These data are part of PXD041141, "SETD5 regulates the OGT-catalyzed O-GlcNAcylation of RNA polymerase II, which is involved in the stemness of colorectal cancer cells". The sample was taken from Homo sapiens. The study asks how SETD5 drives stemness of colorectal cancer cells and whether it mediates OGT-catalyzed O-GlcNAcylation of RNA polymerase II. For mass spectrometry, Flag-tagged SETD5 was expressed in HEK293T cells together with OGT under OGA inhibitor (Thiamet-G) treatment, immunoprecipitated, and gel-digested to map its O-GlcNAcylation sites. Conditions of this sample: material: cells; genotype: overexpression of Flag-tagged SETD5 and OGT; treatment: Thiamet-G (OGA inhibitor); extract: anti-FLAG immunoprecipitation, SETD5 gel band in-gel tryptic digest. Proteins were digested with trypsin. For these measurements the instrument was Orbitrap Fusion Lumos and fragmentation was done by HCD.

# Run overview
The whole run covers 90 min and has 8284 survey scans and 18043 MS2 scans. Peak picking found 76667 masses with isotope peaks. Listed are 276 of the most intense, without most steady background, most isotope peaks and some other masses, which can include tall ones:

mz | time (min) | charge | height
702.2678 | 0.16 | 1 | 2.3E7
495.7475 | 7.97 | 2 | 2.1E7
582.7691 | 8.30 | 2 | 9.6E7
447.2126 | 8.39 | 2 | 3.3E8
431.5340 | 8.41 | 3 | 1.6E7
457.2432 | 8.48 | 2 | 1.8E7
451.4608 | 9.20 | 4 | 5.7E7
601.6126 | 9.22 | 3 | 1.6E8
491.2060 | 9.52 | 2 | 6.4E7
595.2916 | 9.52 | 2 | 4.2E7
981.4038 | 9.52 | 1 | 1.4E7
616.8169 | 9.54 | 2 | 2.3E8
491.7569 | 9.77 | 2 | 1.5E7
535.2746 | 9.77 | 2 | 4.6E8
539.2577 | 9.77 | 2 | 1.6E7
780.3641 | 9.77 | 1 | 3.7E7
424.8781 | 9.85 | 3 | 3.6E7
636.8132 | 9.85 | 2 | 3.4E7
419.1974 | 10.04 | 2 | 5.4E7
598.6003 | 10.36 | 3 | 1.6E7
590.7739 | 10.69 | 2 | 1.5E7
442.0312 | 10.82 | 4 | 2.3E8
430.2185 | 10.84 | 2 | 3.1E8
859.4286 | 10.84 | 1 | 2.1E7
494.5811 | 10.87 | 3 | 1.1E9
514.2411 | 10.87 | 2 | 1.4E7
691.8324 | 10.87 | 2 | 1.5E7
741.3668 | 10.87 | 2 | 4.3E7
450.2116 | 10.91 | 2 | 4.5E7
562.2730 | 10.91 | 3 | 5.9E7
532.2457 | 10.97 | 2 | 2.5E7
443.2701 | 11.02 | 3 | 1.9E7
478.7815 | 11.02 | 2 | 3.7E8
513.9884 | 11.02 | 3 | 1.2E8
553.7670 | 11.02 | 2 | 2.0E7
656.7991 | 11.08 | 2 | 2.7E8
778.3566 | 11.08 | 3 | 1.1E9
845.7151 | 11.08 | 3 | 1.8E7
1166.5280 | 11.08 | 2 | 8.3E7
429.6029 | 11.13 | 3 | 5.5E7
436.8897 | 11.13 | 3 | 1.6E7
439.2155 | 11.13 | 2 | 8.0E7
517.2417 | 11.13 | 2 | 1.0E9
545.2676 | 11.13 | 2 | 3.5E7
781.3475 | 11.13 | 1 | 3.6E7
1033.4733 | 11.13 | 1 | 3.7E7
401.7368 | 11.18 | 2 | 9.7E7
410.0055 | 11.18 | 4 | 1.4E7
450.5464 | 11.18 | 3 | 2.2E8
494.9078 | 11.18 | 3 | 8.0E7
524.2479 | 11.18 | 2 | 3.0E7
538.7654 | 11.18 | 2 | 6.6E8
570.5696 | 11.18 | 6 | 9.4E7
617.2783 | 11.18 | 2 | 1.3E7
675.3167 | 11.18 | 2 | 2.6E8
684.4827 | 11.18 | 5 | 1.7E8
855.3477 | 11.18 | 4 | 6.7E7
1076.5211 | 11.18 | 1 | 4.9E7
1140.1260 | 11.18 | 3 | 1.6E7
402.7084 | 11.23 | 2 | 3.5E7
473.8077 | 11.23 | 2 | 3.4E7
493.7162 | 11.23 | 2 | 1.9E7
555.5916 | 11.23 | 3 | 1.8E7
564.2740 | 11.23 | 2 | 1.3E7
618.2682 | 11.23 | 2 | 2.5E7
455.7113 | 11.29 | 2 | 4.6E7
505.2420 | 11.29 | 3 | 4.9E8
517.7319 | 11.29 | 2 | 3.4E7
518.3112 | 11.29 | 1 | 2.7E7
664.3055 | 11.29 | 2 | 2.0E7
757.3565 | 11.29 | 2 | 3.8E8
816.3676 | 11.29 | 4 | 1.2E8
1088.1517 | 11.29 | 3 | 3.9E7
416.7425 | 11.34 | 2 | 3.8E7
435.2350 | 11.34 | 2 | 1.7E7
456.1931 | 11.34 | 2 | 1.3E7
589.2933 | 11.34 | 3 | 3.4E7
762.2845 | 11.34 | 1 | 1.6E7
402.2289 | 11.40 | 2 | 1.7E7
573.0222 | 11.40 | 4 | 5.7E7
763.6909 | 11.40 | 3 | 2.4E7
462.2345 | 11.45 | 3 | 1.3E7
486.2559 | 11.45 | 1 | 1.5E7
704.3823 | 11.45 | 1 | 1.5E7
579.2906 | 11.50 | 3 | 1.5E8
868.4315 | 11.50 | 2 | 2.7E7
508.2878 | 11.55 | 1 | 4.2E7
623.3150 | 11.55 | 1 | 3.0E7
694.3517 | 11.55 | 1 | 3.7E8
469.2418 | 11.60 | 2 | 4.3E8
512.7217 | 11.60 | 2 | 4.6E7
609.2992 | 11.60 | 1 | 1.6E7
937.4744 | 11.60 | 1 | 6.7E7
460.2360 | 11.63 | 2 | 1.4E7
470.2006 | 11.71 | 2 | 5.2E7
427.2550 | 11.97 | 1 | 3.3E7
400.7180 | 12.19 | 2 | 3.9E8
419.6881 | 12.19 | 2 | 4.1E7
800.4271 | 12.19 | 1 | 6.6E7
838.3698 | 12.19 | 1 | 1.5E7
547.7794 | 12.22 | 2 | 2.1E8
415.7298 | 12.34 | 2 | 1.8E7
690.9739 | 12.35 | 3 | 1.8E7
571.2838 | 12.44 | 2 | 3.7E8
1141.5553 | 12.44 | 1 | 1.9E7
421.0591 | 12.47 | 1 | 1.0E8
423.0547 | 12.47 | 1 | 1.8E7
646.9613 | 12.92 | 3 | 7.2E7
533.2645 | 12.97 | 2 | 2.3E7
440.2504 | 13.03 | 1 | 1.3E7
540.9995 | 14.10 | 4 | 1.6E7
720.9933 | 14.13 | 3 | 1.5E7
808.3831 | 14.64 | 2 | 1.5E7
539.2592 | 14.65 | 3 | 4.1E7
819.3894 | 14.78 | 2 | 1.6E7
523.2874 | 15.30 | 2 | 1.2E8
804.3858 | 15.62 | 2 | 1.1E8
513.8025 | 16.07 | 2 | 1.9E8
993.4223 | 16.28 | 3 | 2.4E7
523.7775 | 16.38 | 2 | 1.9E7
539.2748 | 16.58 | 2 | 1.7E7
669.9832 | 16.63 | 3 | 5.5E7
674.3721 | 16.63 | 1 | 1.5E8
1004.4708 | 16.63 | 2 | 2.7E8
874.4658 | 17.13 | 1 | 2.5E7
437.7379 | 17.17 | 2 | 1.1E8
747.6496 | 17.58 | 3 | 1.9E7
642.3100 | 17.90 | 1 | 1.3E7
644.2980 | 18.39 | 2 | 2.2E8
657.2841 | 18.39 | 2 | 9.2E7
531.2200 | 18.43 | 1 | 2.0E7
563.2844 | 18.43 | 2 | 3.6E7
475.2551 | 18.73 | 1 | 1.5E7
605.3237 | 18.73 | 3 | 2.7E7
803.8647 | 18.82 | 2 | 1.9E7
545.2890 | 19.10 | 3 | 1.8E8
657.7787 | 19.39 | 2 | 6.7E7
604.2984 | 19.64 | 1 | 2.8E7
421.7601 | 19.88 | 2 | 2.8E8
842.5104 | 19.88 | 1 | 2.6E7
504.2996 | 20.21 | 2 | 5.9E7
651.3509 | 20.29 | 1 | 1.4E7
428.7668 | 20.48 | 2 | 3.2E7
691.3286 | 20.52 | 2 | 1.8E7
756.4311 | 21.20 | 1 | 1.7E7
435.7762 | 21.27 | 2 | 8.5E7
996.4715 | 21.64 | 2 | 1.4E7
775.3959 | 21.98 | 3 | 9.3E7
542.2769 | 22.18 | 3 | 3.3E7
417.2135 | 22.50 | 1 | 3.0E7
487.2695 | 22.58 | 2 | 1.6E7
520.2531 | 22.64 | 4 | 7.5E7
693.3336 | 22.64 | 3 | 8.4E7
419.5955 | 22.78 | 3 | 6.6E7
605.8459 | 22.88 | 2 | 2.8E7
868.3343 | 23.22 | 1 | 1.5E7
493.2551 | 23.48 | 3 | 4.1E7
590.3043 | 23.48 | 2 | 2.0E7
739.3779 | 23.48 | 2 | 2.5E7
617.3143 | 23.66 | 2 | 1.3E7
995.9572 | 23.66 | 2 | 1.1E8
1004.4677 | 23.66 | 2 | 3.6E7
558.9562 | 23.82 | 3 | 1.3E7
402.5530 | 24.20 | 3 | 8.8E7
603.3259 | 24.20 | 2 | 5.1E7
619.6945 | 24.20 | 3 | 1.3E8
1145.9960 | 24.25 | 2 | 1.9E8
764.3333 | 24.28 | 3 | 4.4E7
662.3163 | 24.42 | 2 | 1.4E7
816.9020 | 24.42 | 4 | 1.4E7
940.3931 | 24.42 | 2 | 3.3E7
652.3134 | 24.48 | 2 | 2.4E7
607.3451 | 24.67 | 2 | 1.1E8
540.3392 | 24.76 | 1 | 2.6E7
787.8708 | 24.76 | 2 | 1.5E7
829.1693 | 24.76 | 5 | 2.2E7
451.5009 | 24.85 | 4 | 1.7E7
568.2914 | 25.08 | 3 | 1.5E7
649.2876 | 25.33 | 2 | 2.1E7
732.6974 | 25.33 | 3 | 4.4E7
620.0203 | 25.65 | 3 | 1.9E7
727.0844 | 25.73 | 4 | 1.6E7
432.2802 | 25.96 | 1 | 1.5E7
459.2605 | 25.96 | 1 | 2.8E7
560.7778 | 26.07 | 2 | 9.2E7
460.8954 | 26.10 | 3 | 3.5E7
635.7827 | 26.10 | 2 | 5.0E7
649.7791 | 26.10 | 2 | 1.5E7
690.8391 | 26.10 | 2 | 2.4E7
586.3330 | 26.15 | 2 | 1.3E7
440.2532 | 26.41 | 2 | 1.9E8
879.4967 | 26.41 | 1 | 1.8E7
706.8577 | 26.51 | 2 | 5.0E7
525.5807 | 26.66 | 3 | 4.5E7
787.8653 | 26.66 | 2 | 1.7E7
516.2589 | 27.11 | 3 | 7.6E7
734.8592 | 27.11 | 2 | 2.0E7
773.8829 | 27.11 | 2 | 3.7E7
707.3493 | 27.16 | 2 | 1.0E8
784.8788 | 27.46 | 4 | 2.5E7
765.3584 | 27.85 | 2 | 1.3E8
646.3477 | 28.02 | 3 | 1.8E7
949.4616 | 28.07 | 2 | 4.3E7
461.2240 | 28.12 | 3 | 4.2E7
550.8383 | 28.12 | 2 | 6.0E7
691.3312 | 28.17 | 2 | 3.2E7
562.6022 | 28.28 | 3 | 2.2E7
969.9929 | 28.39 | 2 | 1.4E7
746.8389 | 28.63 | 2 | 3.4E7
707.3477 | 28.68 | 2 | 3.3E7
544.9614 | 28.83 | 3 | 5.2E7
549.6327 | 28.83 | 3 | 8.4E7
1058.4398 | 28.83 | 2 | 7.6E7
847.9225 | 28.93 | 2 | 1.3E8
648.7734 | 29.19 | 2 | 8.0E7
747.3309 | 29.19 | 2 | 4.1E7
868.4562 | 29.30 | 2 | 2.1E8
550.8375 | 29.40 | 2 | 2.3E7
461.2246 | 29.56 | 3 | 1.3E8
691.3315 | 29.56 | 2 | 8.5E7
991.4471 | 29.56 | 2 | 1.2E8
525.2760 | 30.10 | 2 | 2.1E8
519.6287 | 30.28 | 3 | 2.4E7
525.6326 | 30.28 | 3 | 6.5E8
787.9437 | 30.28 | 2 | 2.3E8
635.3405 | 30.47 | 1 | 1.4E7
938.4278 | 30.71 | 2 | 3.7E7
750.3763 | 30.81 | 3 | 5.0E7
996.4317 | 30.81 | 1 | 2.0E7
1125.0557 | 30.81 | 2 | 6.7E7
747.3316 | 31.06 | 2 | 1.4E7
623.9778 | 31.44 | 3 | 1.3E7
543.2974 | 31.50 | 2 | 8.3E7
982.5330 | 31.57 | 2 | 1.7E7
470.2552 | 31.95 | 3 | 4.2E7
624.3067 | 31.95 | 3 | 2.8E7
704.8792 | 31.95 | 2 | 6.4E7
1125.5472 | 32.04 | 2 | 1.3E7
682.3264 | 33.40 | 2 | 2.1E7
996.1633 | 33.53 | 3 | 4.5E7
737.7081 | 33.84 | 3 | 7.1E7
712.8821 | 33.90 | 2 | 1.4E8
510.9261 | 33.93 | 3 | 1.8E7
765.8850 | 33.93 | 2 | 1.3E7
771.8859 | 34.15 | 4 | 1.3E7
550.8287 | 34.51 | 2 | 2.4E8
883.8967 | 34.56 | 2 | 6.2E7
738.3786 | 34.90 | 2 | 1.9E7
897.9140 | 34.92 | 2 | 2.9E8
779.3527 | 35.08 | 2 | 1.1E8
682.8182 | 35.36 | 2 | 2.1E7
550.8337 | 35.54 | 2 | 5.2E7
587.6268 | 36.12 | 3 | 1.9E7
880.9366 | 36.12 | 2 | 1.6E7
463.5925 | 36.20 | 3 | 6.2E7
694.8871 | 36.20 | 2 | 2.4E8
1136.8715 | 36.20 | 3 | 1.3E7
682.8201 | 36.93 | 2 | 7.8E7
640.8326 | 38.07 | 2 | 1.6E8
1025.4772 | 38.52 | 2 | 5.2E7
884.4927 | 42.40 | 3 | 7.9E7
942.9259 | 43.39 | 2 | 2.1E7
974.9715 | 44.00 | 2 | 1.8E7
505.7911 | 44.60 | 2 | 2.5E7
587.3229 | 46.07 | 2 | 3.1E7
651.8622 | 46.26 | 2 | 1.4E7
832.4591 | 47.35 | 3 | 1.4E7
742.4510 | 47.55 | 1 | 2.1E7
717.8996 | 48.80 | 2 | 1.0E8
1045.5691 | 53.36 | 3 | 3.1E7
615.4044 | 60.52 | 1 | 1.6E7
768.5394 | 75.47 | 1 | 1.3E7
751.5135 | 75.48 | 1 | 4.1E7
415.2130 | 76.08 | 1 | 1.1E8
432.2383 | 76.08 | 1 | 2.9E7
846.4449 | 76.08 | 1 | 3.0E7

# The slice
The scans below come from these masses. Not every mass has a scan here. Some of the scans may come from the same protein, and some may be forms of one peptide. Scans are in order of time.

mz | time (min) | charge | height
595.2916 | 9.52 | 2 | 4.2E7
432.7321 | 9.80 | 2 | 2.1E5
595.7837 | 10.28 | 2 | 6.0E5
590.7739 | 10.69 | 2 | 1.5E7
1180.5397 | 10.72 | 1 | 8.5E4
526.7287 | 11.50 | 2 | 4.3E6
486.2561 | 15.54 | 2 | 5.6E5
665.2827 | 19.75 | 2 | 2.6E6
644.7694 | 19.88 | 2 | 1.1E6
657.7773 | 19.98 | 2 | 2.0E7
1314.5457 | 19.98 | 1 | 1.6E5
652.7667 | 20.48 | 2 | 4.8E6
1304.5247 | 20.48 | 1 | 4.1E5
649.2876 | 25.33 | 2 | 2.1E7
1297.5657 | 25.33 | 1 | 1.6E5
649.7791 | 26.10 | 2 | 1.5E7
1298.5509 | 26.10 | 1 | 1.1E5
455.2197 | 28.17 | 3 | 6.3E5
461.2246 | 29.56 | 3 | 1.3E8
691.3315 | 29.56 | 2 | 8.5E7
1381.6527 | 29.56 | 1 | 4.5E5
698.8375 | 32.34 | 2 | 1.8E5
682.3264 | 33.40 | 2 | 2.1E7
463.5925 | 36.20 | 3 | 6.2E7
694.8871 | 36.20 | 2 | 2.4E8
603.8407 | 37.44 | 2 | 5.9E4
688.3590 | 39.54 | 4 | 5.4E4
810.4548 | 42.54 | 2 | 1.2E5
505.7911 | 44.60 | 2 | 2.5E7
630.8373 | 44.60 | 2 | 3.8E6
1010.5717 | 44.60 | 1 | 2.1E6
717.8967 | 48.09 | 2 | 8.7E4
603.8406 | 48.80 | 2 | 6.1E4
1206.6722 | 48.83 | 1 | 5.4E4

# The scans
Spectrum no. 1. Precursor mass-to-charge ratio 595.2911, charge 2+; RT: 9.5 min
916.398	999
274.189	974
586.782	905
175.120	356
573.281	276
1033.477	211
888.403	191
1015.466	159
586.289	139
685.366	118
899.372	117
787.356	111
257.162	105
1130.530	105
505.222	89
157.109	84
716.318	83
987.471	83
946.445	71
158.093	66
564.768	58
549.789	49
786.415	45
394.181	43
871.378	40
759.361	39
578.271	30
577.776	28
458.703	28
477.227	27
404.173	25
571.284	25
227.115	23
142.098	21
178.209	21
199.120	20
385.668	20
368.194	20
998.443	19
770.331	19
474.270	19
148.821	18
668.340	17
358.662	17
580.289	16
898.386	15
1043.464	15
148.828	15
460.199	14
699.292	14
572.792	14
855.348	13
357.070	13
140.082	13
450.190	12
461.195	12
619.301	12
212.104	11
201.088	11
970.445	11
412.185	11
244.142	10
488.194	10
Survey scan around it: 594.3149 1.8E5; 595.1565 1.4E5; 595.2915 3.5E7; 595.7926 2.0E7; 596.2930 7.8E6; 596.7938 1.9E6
Ion assignments:
916.398  b8
274.189  y2
586.782  precursor-NH3++
175.120  y1
1033.477  y9
888.403  a8
1015.466  b9
586.289  precursor-H2O++
685.366  y6
899.372  b8-NH3
787.356  b7
257.162  y2-NH3
505.222  b4
157.109  y1-H2O
716.318  b6
987.471  a9
946.445  y8
158.093  y1-NH3
786.415  y7
394.181  b7++
759.361  a7
458.703  b8++
477.227  a4
404.173  b3
571.284  y5-NH3
227.115  b2-NH3
385.668  b7-NH3++
998.443  b9-NH3
770.331  b7-NH3
474.270  y4
668.340  y6-NH3
358.662  b6++
898.386  b8-H2O
699.292  b6-NH3
450.190  b8-NH3++
212.104  int PN
201.088  int AE
412.185  int PNAE
244.142  b2
488.194  b4-NH3
Candidate: RSC(cam)TPNAEVR [0.99]

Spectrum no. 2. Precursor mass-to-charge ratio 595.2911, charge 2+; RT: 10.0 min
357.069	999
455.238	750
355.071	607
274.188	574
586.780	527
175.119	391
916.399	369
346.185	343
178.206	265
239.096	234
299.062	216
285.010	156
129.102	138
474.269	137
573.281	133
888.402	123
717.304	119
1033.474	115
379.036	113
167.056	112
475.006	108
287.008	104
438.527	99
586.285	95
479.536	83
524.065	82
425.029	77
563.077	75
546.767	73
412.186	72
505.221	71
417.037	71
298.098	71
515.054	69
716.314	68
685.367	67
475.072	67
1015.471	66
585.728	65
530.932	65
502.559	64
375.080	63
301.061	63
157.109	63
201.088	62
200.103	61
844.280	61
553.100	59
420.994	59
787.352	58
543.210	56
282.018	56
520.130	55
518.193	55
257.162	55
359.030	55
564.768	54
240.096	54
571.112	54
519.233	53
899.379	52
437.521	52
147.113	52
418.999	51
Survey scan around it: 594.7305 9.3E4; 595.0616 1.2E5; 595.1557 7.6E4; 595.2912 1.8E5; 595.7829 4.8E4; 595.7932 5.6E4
The same precursor as scan 1 and at about the same time. The peaks in common include scan 1's b7, b8, b9, y1, y2, y4, y6 and y9.
Ion assignments:
274.188  y2
586.780  precursor-NH3++
175.119  y1
916.399  b8
474.269  y4
888.402  a8
1033.474  y9
586.285  precursor-H2O++
412.186  int PNAE
505.221  b4
716.314  b6
685.367  y6
1015.471  b9
157.109  y1-H2O
787.352  b7
257.162  y2-NH3
899.379  b8-NH3
Candidate: RSC(cam)TPNAEVR [0.99]

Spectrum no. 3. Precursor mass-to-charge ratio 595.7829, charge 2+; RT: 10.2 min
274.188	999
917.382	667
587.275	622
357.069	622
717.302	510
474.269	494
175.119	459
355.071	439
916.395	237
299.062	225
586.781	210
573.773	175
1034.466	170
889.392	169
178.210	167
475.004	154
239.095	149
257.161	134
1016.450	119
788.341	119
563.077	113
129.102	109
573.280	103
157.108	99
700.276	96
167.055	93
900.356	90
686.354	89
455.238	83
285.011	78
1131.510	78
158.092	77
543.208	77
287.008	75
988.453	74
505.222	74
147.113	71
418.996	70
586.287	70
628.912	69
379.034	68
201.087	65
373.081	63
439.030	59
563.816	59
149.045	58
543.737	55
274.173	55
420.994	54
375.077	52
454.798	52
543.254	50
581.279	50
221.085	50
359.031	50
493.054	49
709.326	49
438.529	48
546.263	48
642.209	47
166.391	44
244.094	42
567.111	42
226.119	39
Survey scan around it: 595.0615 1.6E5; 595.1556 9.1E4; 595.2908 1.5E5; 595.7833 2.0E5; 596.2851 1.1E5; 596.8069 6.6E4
Against scan 1, the neutral mass is about 0.98 Da heavier. Recurring here: scan 1's b4, y1, y2 and y4. Moved by the same mass: scan 1's b6 to 717.302, b7 to 788.341, b8 to 917.382, b9 to 1016.450, y6 to 686.354.
Ion assignments:
274.188  y2
917.382  b8
587.275  precursor-NH3++
717.302  b6
474.269  y4
175.119  y1
586.781  precursor-H2O++
1034.466  y9
889.392  a8
257.161  y2-NH3
1016.450  b9
788.341  b7
157.108  y1-H2O
700.276  b6-NH3
900.356  b8-NH3
686.354  y6
158.092  y1-NH3
988.453  a9
505.222  b4
201.087  int AE
Candidate: RSC(cam)TPN(deam)AEVR [0.99]

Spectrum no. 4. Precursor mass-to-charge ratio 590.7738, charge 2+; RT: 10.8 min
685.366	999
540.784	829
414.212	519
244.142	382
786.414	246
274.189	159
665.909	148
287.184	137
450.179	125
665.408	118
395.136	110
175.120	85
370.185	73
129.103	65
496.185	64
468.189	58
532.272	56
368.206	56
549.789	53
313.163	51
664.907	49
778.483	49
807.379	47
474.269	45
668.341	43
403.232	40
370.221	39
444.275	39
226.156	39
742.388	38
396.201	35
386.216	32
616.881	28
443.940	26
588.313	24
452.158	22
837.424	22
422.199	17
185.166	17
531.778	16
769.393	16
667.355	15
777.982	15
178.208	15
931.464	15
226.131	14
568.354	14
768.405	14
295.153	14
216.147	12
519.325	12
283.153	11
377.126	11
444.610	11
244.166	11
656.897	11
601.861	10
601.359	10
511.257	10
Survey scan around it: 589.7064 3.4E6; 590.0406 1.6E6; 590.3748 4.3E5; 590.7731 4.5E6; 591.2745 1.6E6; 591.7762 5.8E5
Against scan 1, this peptide measures about 9.03 Da lighter. Shared peaks include that scan's b2, y1, y2, y4, y6 and y7. Moved by the same mass: that scan's b3 to 395.136, b4 to 496.185.
Ion assignments:
685.366  y6
244.142  b2
786.414  y7
274.189  y2
395.136  b3
175.120  y1
496.185  b4
468.189  a4
474.269  y4
668.341  y6-NH3
403.232  y3
588.313  y5
769.393  y7-NH3
667.355  y6-H2O
226.131  b2-H2O
768.405  y7-H2O
216.147  a2
377.126  b3-H2O
511.257  int PNAEV
Candidate: RSC(triox)TPNAEVR [0.90]

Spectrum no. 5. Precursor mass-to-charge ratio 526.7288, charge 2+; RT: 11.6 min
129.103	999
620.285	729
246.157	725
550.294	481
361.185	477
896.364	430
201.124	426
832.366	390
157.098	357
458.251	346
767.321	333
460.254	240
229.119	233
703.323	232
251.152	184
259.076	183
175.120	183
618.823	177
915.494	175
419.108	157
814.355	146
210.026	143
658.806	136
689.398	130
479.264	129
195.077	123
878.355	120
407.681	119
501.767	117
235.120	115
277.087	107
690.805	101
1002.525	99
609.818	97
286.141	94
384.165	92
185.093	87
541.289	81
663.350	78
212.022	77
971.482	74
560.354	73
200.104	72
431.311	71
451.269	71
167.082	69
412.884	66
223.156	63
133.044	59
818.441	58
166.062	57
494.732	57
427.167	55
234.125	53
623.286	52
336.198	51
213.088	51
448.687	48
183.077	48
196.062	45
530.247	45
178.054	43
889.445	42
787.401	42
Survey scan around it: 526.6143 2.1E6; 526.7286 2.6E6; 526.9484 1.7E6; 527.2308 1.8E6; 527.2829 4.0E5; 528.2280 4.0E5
Ion assignments:
129.103  a2
620.285  y5
246.157  y2
361.185  y3
896.364  y7
201.124  int VE-CO
832.366  y7-CH4SO
157.098  b2
767.321  y6
460.254  y4
229.119  int VE
703.323  y6-CH4SO
259.076  int EM(ox)-H2O
175.120  y1
277.087  int EM(ox)
286.141  b3
384.165  y6++
133.044  Imm-C(cam)
494.732  precursor-CH4SO++
448.687  y7++
Candidate: GVEM(ox)C(cam)VDAR [0.99]

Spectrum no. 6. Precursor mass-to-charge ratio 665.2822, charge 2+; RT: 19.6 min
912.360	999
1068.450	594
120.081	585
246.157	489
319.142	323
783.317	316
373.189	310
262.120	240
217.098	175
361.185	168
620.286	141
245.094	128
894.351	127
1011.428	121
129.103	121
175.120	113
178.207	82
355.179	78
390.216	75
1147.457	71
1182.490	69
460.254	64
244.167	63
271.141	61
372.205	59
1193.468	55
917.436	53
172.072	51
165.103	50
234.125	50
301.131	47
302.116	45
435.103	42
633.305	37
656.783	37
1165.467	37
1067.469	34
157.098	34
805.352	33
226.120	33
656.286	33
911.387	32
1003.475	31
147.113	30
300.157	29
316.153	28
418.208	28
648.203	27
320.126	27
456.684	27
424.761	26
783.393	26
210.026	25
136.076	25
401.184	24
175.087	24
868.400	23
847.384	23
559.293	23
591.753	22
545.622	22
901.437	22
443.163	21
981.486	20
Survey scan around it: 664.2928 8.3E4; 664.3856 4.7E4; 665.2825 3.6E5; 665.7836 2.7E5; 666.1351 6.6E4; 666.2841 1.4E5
Relative to scan 5, the neutral mass is about 277.11 Da heavier. Recurring here: scan 5's y1, y2, y3, y4 and y5.
Ion assignments:
912.360  y7
1068.450  y9
120.081  Imm-F
246.157  y2
319.142  b3
783.317  y6
262.120  b2
361.185  y3
620.286  y5
245.094  b2-NH3
894.351  y7-H2O
1011.428  y8
129.103  int GV-CO
175.120  y1
390.216  a4
1182.490  y10
460.254  y4
271.141  int NGV
172.072  int NG
234.125  a2
301.131  b3-H2O
302.116  b3-NH3
656.783  precursor-H2O++ M+1
1165.467  y10-NH3
157.098  int GV
656.286  precursor-H2O++
418.208  b4
456.684  y7++
401.184  b4-NH3
591.753  y10++
Candidate: FNGVEM(diox)C(cam)VDAR [0.90]

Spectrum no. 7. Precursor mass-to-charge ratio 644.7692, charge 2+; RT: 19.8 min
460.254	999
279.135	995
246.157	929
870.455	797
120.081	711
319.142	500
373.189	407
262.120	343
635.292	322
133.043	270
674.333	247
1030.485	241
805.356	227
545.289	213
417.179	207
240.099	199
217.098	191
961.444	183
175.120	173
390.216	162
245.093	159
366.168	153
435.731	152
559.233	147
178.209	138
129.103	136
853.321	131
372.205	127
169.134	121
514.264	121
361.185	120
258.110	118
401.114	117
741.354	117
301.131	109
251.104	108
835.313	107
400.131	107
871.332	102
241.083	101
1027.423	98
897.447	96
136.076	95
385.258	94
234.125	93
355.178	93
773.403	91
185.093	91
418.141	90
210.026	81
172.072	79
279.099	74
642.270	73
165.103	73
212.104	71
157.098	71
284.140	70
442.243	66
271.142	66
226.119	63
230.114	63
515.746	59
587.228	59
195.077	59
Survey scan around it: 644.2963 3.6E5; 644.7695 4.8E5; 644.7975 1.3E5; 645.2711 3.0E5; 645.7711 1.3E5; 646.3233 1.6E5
Against scan 6, the neutral mass is about 41.03 Da lighter. The peaks in common include scan 6's b2, b3, y1, y2, y3 and y4. Moved by the same mass: scan 6's y7 to 871.332, y9 to 1027.423.
Ion assignments:
460.254  y4
246.157  y2
120.081  Imm-F
319.142  b3
262.120  b2
417.179  int GVEM
175.120  y1
245.093  b2-NH3
853.321  y7-H2O
361.185  y3
301.131  b3-H2O
871.332  y7
1027.423  y9
234.125  a2
442.243  y4-H2O
271.142  int NGV
Candidate: FNGVEMC(triox)VDAR [0.85]

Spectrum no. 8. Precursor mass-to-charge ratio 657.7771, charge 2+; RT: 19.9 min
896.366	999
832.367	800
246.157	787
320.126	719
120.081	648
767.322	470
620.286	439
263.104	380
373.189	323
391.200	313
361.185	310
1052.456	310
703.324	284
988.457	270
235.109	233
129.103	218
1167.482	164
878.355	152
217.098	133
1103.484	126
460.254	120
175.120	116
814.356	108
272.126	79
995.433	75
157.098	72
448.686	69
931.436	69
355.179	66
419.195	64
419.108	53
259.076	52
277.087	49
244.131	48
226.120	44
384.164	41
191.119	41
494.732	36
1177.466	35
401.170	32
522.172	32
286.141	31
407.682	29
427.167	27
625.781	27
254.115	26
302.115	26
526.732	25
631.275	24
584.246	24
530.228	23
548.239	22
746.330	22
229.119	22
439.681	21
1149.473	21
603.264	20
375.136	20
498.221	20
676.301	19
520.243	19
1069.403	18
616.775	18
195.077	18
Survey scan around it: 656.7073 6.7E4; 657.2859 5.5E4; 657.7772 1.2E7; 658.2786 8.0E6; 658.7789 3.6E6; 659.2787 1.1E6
Compared with scan 5, this peptide measures about 262.10 Da heavier. Recurring here: that scan's y2, y3, y4, y5, y6, y6++, y7 and y7++. Shifted by that mass: scan 5's b2 to 419.195 (b4 here), b3 to 548.239 (b5 here).
Ion assignments:
896.366  y7
832.367  y7-CH4SO
246.157  y2
320.126  b3
120.081  Imm-F
767.322  y6
620.286  y5
263.104  b2
391.200  a4
361.185  y3
1052.456  y9
703.324  y6-CH4SO
988.457  y9-CH4SO
235.109  a2
129.103  int GV-CO
1167.482  y10
878.355  y7-H2O
1103.484  y10-CH4SO
460.254  y4
175.120  y1
272.126  int N(deam)GV
995.433  y8
157.098  int GV
448.686  y7++
931.436  y8-CH4SO
419.195  b4
259.076  int EM(ox)-H2O
277.087  int EM(ox)
384.164  y6++
494.732  y9-CH4SO++
401.170  int N(deam)GVE
522.172  int M(ox)C(cam)VD
286.141  int GVE
625.781  precursor-CH4SO++
302.115  b3-H2O
526.732  y9++
631.275  b6-CH4SO
584.246  y10++
530.228  b5-H2O
548.239  b5
229.119  int VE
439.681  y7-H2O++
1149.473  y10-H2O
603.264  y5-NH3
375.136  int C(cam)VD
498.221  y8++
520.243  a5
1069.403  b9
Candidate: FN(deam)GVEM(ox)C(cam)VDAR [0.99]

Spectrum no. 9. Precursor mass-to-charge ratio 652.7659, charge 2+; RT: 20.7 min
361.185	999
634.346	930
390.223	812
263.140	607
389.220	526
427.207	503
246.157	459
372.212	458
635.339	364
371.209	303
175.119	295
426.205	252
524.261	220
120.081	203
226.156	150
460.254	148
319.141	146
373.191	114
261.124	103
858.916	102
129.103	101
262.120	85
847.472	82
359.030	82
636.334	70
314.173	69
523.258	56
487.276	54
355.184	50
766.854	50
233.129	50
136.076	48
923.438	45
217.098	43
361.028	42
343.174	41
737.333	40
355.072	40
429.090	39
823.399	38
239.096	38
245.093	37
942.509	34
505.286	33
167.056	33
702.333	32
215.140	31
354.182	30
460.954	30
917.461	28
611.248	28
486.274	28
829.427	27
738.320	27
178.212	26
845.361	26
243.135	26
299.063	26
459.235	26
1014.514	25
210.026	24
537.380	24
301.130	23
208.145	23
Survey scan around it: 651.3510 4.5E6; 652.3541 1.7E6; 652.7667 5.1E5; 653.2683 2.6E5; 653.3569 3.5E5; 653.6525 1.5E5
Compared with scan 7, this peptide measures about 15.99 Da heavier. Shared peaks include scan 7's b2, b3, y1, y2, y3 and y4.
Ion assignments:
361.185  y3
246.157  y2
175.119  y1
120.081  Imm-F
460.254  y4
319.141  b3
262.120  b2
343.174  y3-H2O
245.093  b2-NH3
611.248  y5
301.130  b3-H2O
Candidate: FNGVEM(ox)C(triox)VDAR [0.90]

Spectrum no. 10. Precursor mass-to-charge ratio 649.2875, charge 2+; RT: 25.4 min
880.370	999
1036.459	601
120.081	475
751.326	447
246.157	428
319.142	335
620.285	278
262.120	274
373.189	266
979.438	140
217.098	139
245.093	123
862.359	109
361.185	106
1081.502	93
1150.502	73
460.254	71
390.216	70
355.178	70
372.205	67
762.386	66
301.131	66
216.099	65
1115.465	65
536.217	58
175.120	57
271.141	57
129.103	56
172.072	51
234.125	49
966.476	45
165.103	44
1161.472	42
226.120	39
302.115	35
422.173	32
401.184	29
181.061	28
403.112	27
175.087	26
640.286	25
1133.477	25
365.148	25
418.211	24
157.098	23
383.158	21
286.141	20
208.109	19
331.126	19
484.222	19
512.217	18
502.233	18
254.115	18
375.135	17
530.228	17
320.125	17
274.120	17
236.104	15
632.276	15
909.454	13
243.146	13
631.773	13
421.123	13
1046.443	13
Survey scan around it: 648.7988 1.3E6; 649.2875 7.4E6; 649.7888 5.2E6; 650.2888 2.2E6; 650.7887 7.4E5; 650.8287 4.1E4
Compared with scan 7, the neutral mass is about 9.04 Da heavier. Shared peaks include that scan's b2, b3, y1, y2, y3 and y4. Shifted by that mass: scan 7's y7 to 880.370, y9 to 1036.459.
Ion assignments:
880.370  y7
1036.459  y9
120.081  Imm-F
751.326  y6
246.157  y2
319.142  b3
620.285  y5
262.120  b2
979.438  y8
245.093  b2-NH3
862.359  y7-H2O
361.185  y3
1150.502  y10
460.254  y4
390.216  a4
301.131  b3-H2O
175.120  y1
271.141  int NGV
129.103  int GV-CO
172.072  int NG
234.125  a2
302.115  b3-NH3
401.184  b4-NH3
403.112  int EMC(cam)-H2O
640.286  precursor-H2O++
1133.477  y10-NH3
418.211  b4
157.098  int GV
286.141  int GVE
375.135  int C(cam)VD
530.228  b5-NH3
421.123  int EMC(cam)
Candidate: FNGVEMC(cam)VDAR [0.99]

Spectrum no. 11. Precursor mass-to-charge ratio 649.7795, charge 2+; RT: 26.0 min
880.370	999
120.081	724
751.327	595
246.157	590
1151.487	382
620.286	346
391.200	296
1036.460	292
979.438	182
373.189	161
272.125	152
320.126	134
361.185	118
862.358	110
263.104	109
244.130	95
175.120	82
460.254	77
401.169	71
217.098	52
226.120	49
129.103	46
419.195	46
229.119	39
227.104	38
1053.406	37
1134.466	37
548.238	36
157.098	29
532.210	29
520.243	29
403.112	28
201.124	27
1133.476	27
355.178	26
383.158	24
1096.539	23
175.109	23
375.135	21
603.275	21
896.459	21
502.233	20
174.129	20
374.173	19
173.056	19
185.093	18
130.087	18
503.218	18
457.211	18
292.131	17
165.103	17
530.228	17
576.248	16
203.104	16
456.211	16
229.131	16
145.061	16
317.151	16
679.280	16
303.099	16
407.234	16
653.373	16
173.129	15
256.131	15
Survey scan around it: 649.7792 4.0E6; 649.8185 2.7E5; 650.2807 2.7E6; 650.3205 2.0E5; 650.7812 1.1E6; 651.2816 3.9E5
Relative to scan 10, the neutral mass is about 0.98 Da heavier. The peaks in common include scan 10's y2, y3, y4, y5, y6, y7, y8 and y9. Shifted by that mass: that scan's b2 to 263.104, b3 to 320.126, b4 to 419.195, y10 to 1151.487.
Ion assignments:
880.370  y7
120.081  Imm-F
751.327  y6
246.157  y2
1151.487  y10
620.286  y5
391.200  a4
1036.460  y9
979.438  y8
272.125  int N(deam)GV
320.126  b3
361.185  y3
862.358  y7-H2O
263.104  b2
175.120  y1
460.254  y4
401.169  int N(deam)GVE
129.103  int GV-CO
419.195  b4
229.119  int VE
1053.406  b9
1134.466  y10-NH3
548.238  b5
157.098  int GV
520.243  a5
201.124  int VE-CO
1133.476  y10-H2O
375.135  int C(cam)VD
173.056  int N(deam)G
292.131  a3
530.228  b5-H2O
576.248  y10++
229.131  y2-NH3
145.061  int N(deam)G-CO
679.280  b6
303.099  b3-NH3
Candidate: FN(deam)GVEMC(cam)VDAR [0.99]

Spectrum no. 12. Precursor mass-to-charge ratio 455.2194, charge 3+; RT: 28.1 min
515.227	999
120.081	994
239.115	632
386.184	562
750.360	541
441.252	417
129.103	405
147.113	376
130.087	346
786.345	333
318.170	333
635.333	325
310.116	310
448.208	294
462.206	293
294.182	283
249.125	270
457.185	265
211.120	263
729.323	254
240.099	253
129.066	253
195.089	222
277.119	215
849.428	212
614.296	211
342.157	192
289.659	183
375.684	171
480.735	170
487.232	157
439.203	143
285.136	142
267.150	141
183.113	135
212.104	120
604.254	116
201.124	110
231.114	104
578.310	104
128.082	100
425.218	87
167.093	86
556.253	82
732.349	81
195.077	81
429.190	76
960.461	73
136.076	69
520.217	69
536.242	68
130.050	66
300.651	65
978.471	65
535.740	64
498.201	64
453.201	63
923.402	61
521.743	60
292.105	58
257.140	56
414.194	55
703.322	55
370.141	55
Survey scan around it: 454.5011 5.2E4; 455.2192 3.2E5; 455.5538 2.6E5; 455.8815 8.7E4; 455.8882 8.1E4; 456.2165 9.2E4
Ion assignments:
120.081  Imm-F
441.252  y3
129.103  y1-H2O
147.113  y1
130.087  y1-NH3
786.345  b7
318.170  y5++
635.333  y5
462.206  b8++
294.182  y2
729.323  b6
240.099  b2
342.157  int GHF
289.659  y4++
480.735  y8-NH3++
212.104  a2
578.310  y4
732.349  y6-NH3
960.461  y8-NH3
536.242  b9++ M+1
535.740  b9++
498.201  b4-H2O
453.201  b8-H2O++
923.402  b8
370.141  b3-NH3
Candidate: (pyro)-QQFEVNGHFFK [0.99]

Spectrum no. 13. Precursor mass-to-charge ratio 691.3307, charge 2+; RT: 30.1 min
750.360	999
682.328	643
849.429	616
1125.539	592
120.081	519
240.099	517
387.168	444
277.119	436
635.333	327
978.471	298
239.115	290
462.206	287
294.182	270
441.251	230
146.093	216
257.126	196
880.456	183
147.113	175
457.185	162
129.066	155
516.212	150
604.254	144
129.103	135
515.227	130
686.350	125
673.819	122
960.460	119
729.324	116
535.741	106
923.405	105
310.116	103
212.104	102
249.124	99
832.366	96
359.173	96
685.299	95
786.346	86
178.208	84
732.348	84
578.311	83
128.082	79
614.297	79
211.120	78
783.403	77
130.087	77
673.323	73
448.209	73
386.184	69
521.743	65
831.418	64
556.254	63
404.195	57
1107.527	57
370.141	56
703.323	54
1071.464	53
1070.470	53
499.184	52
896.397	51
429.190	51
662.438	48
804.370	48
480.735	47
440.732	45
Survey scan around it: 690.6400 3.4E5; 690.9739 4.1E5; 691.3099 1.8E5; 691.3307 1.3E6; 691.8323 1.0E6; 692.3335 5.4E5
Against scan 12, the neutral mass is about 18.01 Da heavier. Shared peaks include scan 12's y1, y2, y3, y4 and y5.
Ion assignments:
750.360  y6
682.328  precursor-H2O++
849.429  y7
1125.539  y9
120.081  Imm-F
240.099  b2-NH3
387.168  b3-NH3
277.119  int FE
635.333  y5
978.471  y8
239.115  b2-H2O
462.206  b8-H2O++
294.182  y2
441.251  y3
257.126  b2
147.113  y1
457.185  int N(deam)GHF
516.212  b4-NH3
129.103  y1-H2O
515.227  b4-H2O
960.460  y8-H2O
729.324  b6-H2O
535.741  b9-H2O++
923.405  b8-H2O
310.116  int N(deam)GH
249.124  int FE-CO
786.346  b7-H2O
578.311  y4
614.297  b5-H2O
130.087  y1-NH3
386.184  b3-H2O
404.195  b3
1107.527  y9-H2O
1071.464  b9-NH3
1070.470  b9-H2O
480.735  y8-H2O++
Candidate: QQFEVN(deam)GHFFK [0.99]

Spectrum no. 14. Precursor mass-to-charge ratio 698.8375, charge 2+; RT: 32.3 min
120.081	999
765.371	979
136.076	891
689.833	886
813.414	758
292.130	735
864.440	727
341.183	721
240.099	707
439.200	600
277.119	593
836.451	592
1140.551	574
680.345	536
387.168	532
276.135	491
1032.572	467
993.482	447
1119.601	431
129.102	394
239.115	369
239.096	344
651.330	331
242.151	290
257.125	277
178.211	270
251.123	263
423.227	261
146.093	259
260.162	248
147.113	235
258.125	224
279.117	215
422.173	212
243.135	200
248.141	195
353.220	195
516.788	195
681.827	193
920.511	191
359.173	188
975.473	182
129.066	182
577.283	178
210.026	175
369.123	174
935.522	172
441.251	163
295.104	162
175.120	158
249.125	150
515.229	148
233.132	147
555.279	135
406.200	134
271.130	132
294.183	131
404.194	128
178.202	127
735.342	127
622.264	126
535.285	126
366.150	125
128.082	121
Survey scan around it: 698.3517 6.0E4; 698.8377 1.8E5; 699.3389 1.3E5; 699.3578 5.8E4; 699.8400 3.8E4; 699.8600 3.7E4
Against scan 13, this peptide measures about 15.01 Da heavier. Recurring here: that scan's b2, b3, y1, y2 and y3. Moved by the same mass: scan 13's y6 to 765.371, y7 to 864.440, y8 to 993.482, y9 to 1140.551.
Ion assignments:
120.081  Imm-F
765.371  y6
689.833  precursor-H2O++
864.440  y7
240.099  b2-NH3
1140.551  y9
387.168  b3-NH3
993.482  y8
129.102  y1-H2O
239.115  b2-H2O
651.330  y5
257.125  b2
147.113  y1
975.473  y8-H2O
577.283  y4-NH3
441.251  y3
515.229  b4-H2O
294.183  y2
404.194  b3
Candidate: QQFEVNGH(ox)FFK [0.75]

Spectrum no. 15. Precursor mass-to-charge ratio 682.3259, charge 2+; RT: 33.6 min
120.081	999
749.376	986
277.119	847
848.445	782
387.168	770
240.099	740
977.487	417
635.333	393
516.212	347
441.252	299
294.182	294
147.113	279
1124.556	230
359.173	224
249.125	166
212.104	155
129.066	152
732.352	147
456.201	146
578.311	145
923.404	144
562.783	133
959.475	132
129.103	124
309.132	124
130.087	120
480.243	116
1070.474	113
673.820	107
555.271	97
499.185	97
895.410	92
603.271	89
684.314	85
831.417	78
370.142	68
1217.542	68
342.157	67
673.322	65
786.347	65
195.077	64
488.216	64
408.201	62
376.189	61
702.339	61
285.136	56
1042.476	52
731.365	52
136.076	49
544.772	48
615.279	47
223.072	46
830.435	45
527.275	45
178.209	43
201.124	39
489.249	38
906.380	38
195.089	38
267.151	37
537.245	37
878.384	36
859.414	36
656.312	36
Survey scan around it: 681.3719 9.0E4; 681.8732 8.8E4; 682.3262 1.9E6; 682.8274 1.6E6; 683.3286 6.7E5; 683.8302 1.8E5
The same neutral mass as scan 12, at another charge, but 6 min later. Shared peaks include that scan's b2, b7, b8, y1, y2, y3, y4 and y5.
Ion assignments:
120.081  Imm-F
749.376  y6
277.119  int FE
848.445  y7
387.168  b3
240.099  b2
977.487  y8
635.333  y5
516.212  b4
441.252  y3
294.182  y2
147.113  y1
1124.556  y9
359.173  a3
249.125  int FE-CO
212.104  a2
732.352  y6-NH3
456.201  int NGHF
578.311  y4
923.404  b8
562.783  y9++
959.475  y8-H2O
129.103  y1-H2O
309.132  int NGH
130.087  y1-NH3
480.243  y8-H2O++
1070.474  b9
673.820  precursor-NH3++
499.185  b4-NH3
895.410  a8
831.417  y7-NH3
370.142  b3-NH3
1217.542  b10
342.157  int GHF
673.322  precursor-H2O++
786.347  b7
488.216  a4
408.201  int VNGH
376.189  int FEV
285.136  int HF
1042.476  a9
615.279  b5
223.072  b2-NH3
489.249  y8++
906.380  b8-NH3
195.089  int GH
Candidate: (pyro)-QQFEVNGHFFK [0.99]

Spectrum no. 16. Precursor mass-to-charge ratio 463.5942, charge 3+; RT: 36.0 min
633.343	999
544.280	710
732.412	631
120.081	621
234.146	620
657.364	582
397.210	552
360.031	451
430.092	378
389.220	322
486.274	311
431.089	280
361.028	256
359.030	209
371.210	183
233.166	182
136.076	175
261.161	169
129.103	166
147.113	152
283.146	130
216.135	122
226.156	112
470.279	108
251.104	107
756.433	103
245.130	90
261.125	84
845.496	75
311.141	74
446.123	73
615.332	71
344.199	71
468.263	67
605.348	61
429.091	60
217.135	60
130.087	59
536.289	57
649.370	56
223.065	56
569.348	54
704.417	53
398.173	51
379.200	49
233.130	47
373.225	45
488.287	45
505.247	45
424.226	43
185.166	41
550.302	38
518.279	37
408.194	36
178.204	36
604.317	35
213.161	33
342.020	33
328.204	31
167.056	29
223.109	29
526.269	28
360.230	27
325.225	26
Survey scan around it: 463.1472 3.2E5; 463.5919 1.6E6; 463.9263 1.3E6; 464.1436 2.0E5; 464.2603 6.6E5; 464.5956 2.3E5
Ion assignments:
633.343  b5
544.280  y4
732.412  b6
120.081  Imm-F
234.146  y2
657.364  y5
397.210  y3
389.220  b3
486.274  b4
371.210  b3-H2O
233.166  int LF-CO
136.076  Imm-Y
261.161  int LF
129.103  y1-H2O
147.113  y1
283.146  int FY-CO
216.135  y2-H2O
226.156  b2
251.104  int YS
756.433  y6
245.130  int PF
261.125  int PY
845.496  b7
311.141  int FY
615.332  b5-H2O
344.199  int PFV
468.263  b4-H2O
605.348  a5
217.135  int PF-CO
130.087  y1-NH3
704.417  a6
398.173  int FYS
379.200  y3-H2O
233.130  int PY-CO
505.247  int PYPF
424.226  int LFY
185.166  int VL-CO
408.194  int YPF
604.317  int PYPFV
213.161  int VL
223.109  int YS-CO
526.269  y4-H2O
360.230  int FVL
Candidate: KPYPFVLFYSK [0.99]

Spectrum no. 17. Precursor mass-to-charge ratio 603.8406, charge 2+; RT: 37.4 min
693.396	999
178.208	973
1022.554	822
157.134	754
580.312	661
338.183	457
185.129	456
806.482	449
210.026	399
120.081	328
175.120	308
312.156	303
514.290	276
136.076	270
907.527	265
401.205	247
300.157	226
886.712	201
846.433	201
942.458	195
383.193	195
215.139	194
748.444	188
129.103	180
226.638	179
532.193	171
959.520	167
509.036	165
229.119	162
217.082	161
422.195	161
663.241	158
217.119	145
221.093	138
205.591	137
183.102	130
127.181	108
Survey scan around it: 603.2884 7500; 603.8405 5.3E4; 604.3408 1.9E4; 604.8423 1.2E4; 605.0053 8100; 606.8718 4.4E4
Ion assignments:
693.396  y5
1022.554  y8
157.134  a2
580.312  y4
338.183  y2
185.129  b2
806.482  y6
175.120  y1
514.290  b5
136.076  Imm-Y
907.527  y7
401.205  b4
300.157  b3
383.193  b4-H2O
215.139  int TL
229.119  int LD
217.082  int DT
Candidate: ALDTLIIEYR [0.99]

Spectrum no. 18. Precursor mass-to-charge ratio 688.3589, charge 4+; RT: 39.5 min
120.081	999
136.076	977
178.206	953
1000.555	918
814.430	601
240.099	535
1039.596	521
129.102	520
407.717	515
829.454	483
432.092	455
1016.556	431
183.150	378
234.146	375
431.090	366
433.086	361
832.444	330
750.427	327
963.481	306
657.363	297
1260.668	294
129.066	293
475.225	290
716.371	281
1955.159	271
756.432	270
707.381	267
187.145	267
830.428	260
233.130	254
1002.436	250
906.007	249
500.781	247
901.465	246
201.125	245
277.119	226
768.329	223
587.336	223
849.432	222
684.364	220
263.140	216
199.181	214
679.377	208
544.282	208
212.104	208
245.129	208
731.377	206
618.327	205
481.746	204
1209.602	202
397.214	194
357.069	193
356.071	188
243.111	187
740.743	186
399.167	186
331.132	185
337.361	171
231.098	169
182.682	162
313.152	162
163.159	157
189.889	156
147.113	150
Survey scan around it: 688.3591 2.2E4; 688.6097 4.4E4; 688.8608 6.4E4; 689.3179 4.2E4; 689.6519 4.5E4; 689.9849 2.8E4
Compared with scan 16, this peptide measures about 1361.65 Da heavier. Shared peaks include scan 16's y1, y2, y3, y4, y5 and y6.
Ion assignments:
120.081  Imm-F
136.076  Imm-Y
1000.555  y8
240.099  b2-NH3
129.102  y1-H2O
234.146  y2
750.427  y12-NH3++
657.363  y5
1260.668  y10
756.432  y6
906.007  y14++
500.781  y8++
544.282  y4
397.214  y3
147.113  y1
Candidate: QQFEVNGHFFKKPYPFVLFYSK [0.90]

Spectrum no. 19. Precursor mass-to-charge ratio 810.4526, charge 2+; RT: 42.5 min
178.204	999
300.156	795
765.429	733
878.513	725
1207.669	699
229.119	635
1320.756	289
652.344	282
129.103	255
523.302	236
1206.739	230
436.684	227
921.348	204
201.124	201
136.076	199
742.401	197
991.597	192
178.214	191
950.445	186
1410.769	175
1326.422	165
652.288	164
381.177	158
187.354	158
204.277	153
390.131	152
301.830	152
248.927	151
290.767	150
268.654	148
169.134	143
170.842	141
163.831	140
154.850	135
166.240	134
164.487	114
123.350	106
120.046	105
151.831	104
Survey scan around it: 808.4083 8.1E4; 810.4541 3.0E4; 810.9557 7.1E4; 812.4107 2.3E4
Ion assignments:
300.156  b3
765.429  y6
878.513  y7
1207.669  y10
229.119  b2
1320.756  y11
652.344  y5
129.103  y1-H2O
523.302  y4
201.124  a2
136.076  Imm-Y
742.401  b7
991.597  y8
Candidate: DLALDTLIIEYRGK [0.99]

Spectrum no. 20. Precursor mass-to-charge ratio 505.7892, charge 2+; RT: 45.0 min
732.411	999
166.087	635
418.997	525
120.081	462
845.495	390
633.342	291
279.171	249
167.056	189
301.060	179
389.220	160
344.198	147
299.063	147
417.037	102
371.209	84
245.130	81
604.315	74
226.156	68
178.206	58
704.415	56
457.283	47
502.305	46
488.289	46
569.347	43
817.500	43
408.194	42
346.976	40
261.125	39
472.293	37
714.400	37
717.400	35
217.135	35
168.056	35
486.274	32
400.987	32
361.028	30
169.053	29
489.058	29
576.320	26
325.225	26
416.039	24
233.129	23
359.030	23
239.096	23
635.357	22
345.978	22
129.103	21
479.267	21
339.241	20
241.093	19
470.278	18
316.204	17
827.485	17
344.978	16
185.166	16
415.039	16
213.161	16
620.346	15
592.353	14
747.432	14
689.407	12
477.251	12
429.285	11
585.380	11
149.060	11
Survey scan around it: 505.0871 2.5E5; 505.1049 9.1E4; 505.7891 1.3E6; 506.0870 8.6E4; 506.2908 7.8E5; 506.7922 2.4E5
Compared with scan 16, this peptide measures about 378.20 Da lighter. The peaks in common include scan 16's b2, b3, b4, b5, b6 and b7. Moved by the same mass: scan 16's y4 to 166.087 (y1 here), y5 to 279.171 (y2 here).
Ion assignments:
732.411  b6
166.087  y1
120.081  Imm-F
845.495  b7
633.342  b5
279.171  y2
389.220  b3
344.198  int PFV
371.209  b3-H2O
245.130  int PF
604.315  int PYPFV
226.156  b2
704.415  a6
457.283  int PFVL
817.500  a7
408.194  int YPF
261.125  int PY
714.400  b6-H2O
717.400  int PYPFVL
217.135  int PF-CO
486.274  b4
233.129  int PY-CO
827.485  b7-H2O
185.166  int VL-CO
213.161  int VL
Candidate: KPYPFVLF [0.99]

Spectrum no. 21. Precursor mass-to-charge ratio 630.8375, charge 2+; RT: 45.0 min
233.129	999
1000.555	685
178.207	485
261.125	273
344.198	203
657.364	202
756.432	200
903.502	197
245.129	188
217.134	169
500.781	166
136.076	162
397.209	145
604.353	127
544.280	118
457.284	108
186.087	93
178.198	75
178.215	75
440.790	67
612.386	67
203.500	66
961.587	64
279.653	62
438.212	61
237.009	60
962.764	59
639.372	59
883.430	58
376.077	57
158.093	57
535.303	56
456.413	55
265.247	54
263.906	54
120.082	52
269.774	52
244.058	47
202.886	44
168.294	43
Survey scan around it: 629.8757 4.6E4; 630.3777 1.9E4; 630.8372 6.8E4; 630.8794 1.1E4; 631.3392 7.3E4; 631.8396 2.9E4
Against scan 16, the neutral mass is about 128.10 Da lighter. Shared peaks include that scan's y3, y4, y5 and y6. Moved by the same mass: scan 16's b3 to 261.125 (b2 here).
Ion assignments:
233.129  a2
1000.555  y8
261.125  b2
344.198  int PFV
657.364  y5
756.432  y6
903.502  y7
245.129  int PF
217.134  int PF-CO
500.781  y8++
136.076  Imm-Y
397.209  y3
604.353  int PFVLF
544.280  y4
457.284  int PFVL
120.082  Imm-F
Candidate: PYPFVLFYSK [0.99]

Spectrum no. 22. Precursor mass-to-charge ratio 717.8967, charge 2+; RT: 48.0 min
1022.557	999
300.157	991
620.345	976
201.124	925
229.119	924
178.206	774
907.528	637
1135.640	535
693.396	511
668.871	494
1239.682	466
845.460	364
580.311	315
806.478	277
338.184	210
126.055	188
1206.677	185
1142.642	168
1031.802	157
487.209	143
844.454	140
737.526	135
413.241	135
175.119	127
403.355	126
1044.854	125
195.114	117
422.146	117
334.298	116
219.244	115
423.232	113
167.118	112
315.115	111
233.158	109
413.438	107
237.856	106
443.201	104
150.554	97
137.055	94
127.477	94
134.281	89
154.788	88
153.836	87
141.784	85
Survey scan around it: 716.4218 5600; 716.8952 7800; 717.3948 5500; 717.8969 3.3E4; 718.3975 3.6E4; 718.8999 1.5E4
Relative to scan 19, the neutral mass is about 185.11 Da lighter. Recurring here: scan 19's b2 and b3. Shifted by that mass: that scan's y4 to 338.184 (y2 here), y6 to 580.311 (y4 here), y7 to 693.396 (y5 here), y8 to 806.478 (y6 here), y10 to 1022.557 (y8 here).
Ion assignments:
1022.557  y8
300.157  b3
201.124  a2
229.119  b2
907.528  y7
1135.640  y9
693.396  y5
580.311  y4
806.478  y6
338.184  y2
1206.677  y10
413.241  b4
175.119  y1
Candidate: DLALDTLIIEYR [0.99]

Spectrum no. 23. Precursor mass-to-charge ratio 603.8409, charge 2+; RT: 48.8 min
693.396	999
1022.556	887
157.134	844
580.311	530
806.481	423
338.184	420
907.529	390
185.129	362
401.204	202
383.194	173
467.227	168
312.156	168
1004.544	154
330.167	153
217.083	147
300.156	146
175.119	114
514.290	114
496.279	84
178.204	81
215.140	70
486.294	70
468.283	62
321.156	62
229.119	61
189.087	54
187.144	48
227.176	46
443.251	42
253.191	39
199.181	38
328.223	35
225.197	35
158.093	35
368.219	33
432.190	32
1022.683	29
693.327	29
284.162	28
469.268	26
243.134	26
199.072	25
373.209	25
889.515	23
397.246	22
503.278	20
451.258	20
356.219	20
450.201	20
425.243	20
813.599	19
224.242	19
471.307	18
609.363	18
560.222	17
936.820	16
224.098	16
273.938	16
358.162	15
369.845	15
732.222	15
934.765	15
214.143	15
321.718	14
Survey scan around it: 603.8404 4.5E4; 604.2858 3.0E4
The same precursor as scan 17, but 11 min later. Recurring here: that scan's b5, y1, y2, y4, y5, y6, y7 and y8.
Ion assignments:
693.396  y5
1022.556  y8
157.134  a2
580.311  y4
806.481  y6
338.184  y2
907.529  y7
185.129  b2
401.204  b4
383.194  b4-H2O
467.227  y3
312.156  int LDT-H2O
1004.544  y8-H2O
330.167  int LDT
217.083  int DT
300.156  b3
175.119  y1
514.290  b5
496.279  b5-H2O
215.140  int TL
486.294  a5
321.156  y2-NH3
229.119  int LD
189.087  int DT-CO
187.144  int TL-CO
227.176  int LI
443.251  int LDTL
199.181  int LI-CO
328.223  int TLI
158.093  y1-NH3
243.134  int IE
199.072  int DT-H2O
373.209  a4
889.515  y7-H2O
356.219  int IIE
450.201  y3-NH3
609.363  b6-H2O
Candidate: ALDTLIIEYR [0.99]

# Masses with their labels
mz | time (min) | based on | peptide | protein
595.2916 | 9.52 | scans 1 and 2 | RSC(cam)TPNAEVR | SETD5 (or a close relative)
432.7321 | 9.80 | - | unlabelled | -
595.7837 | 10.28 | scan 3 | RSC(cam)TPN(deam)AEVR | SETD5 (or a close relative)
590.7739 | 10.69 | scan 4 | RSC(triox)TPNAEVR | SETD5 (or a close relative)
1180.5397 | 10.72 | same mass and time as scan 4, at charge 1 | RSC(triox)TPNAEVR | SETD5 (or a close relative)
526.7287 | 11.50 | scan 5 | GVEM(ox)C(cam)VDAR | SETD5
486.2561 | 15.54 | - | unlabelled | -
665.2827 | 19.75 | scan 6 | FNGVEM(diox)C(cam)VDAR | SETD5
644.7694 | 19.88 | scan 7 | FNGVEMC(triox)VDAR | SETD5
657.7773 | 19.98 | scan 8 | FN(deam)GVEM(ox)C(cam)VDAR | SETD5
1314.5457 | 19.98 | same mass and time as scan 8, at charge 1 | FN(deam)GVEM(ox)C(cam)VDAR | SETD5
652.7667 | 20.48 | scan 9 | FNGVEM(ox)C(triox)VDAR | SETD5
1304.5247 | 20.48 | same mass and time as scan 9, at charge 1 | FNGVEM(ox)C(triox)VDAR | SETD5
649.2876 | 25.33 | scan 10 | FNGVEMC(cam)VDAR | SETD5
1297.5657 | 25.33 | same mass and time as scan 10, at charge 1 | FNGVEMC(cam)VDAR | SETD5
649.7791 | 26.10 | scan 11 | FN(deam)GVEMC(cam)VDAR | SETD5
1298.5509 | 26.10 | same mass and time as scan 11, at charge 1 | FN(deam)GVEMC(cam)VDAR | SETD5
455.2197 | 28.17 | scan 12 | (pyro)-QQFEVNGHFFK | SETD5
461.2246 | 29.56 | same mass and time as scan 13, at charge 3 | QQFEVN(deam)GHFFK | SETD5
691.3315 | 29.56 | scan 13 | QQFEVN(deam)GHFFK | SETD5
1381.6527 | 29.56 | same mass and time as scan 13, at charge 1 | QQFEVN(deam)GHFFK | SETD5
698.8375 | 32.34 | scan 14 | QQFEVNGH(ox)FFK (uncertain) | SETD5, if the peptide is right
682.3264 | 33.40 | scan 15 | (pyro)-QQFEVNGHFFK | SETD5
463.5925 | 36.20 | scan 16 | KPYPFVLFYSK | SETD5
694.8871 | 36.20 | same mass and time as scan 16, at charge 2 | KPYPFVLFYSK | SETD5
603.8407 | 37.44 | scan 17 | ALDTLIIEYR | SETD5
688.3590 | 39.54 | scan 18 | QQFEVNGHFFKKPYPFVLFYSK | SETD5
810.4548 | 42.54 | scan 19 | DLALDTLIIEYRGK | SETD5
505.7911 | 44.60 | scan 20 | KPYPFVLF | SETD5
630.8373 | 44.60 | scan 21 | PYPFVLFYSK | SETD5 (or a close relative)
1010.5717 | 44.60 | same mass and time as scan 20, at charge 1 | KPYPFVLF | SETD5
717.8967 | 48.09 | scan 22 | DLALDTLIIEYR | SETD5
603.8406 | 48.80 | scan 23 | ALDTLIIEYR | SETD5
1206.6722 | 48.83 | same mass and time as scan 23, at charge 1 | ALDTLIIEYR | SETD5

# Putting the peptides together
- Scans 1, 2, 3, 4, 5, 6, 7, 8, 9, 10, 11, 12, 13, 15, 16, 17, 18, 19, 20, 21, 22 and 23: 11 peptides of Histone-lysine N-methyltransferase SETD5 (SETD5, Q9C0A6). These scans cover residues 291-304, 309-341 and 352-361 of its 1442 residues. 2 of the peptides could also come from a close relative. Scan 14 may belong here too.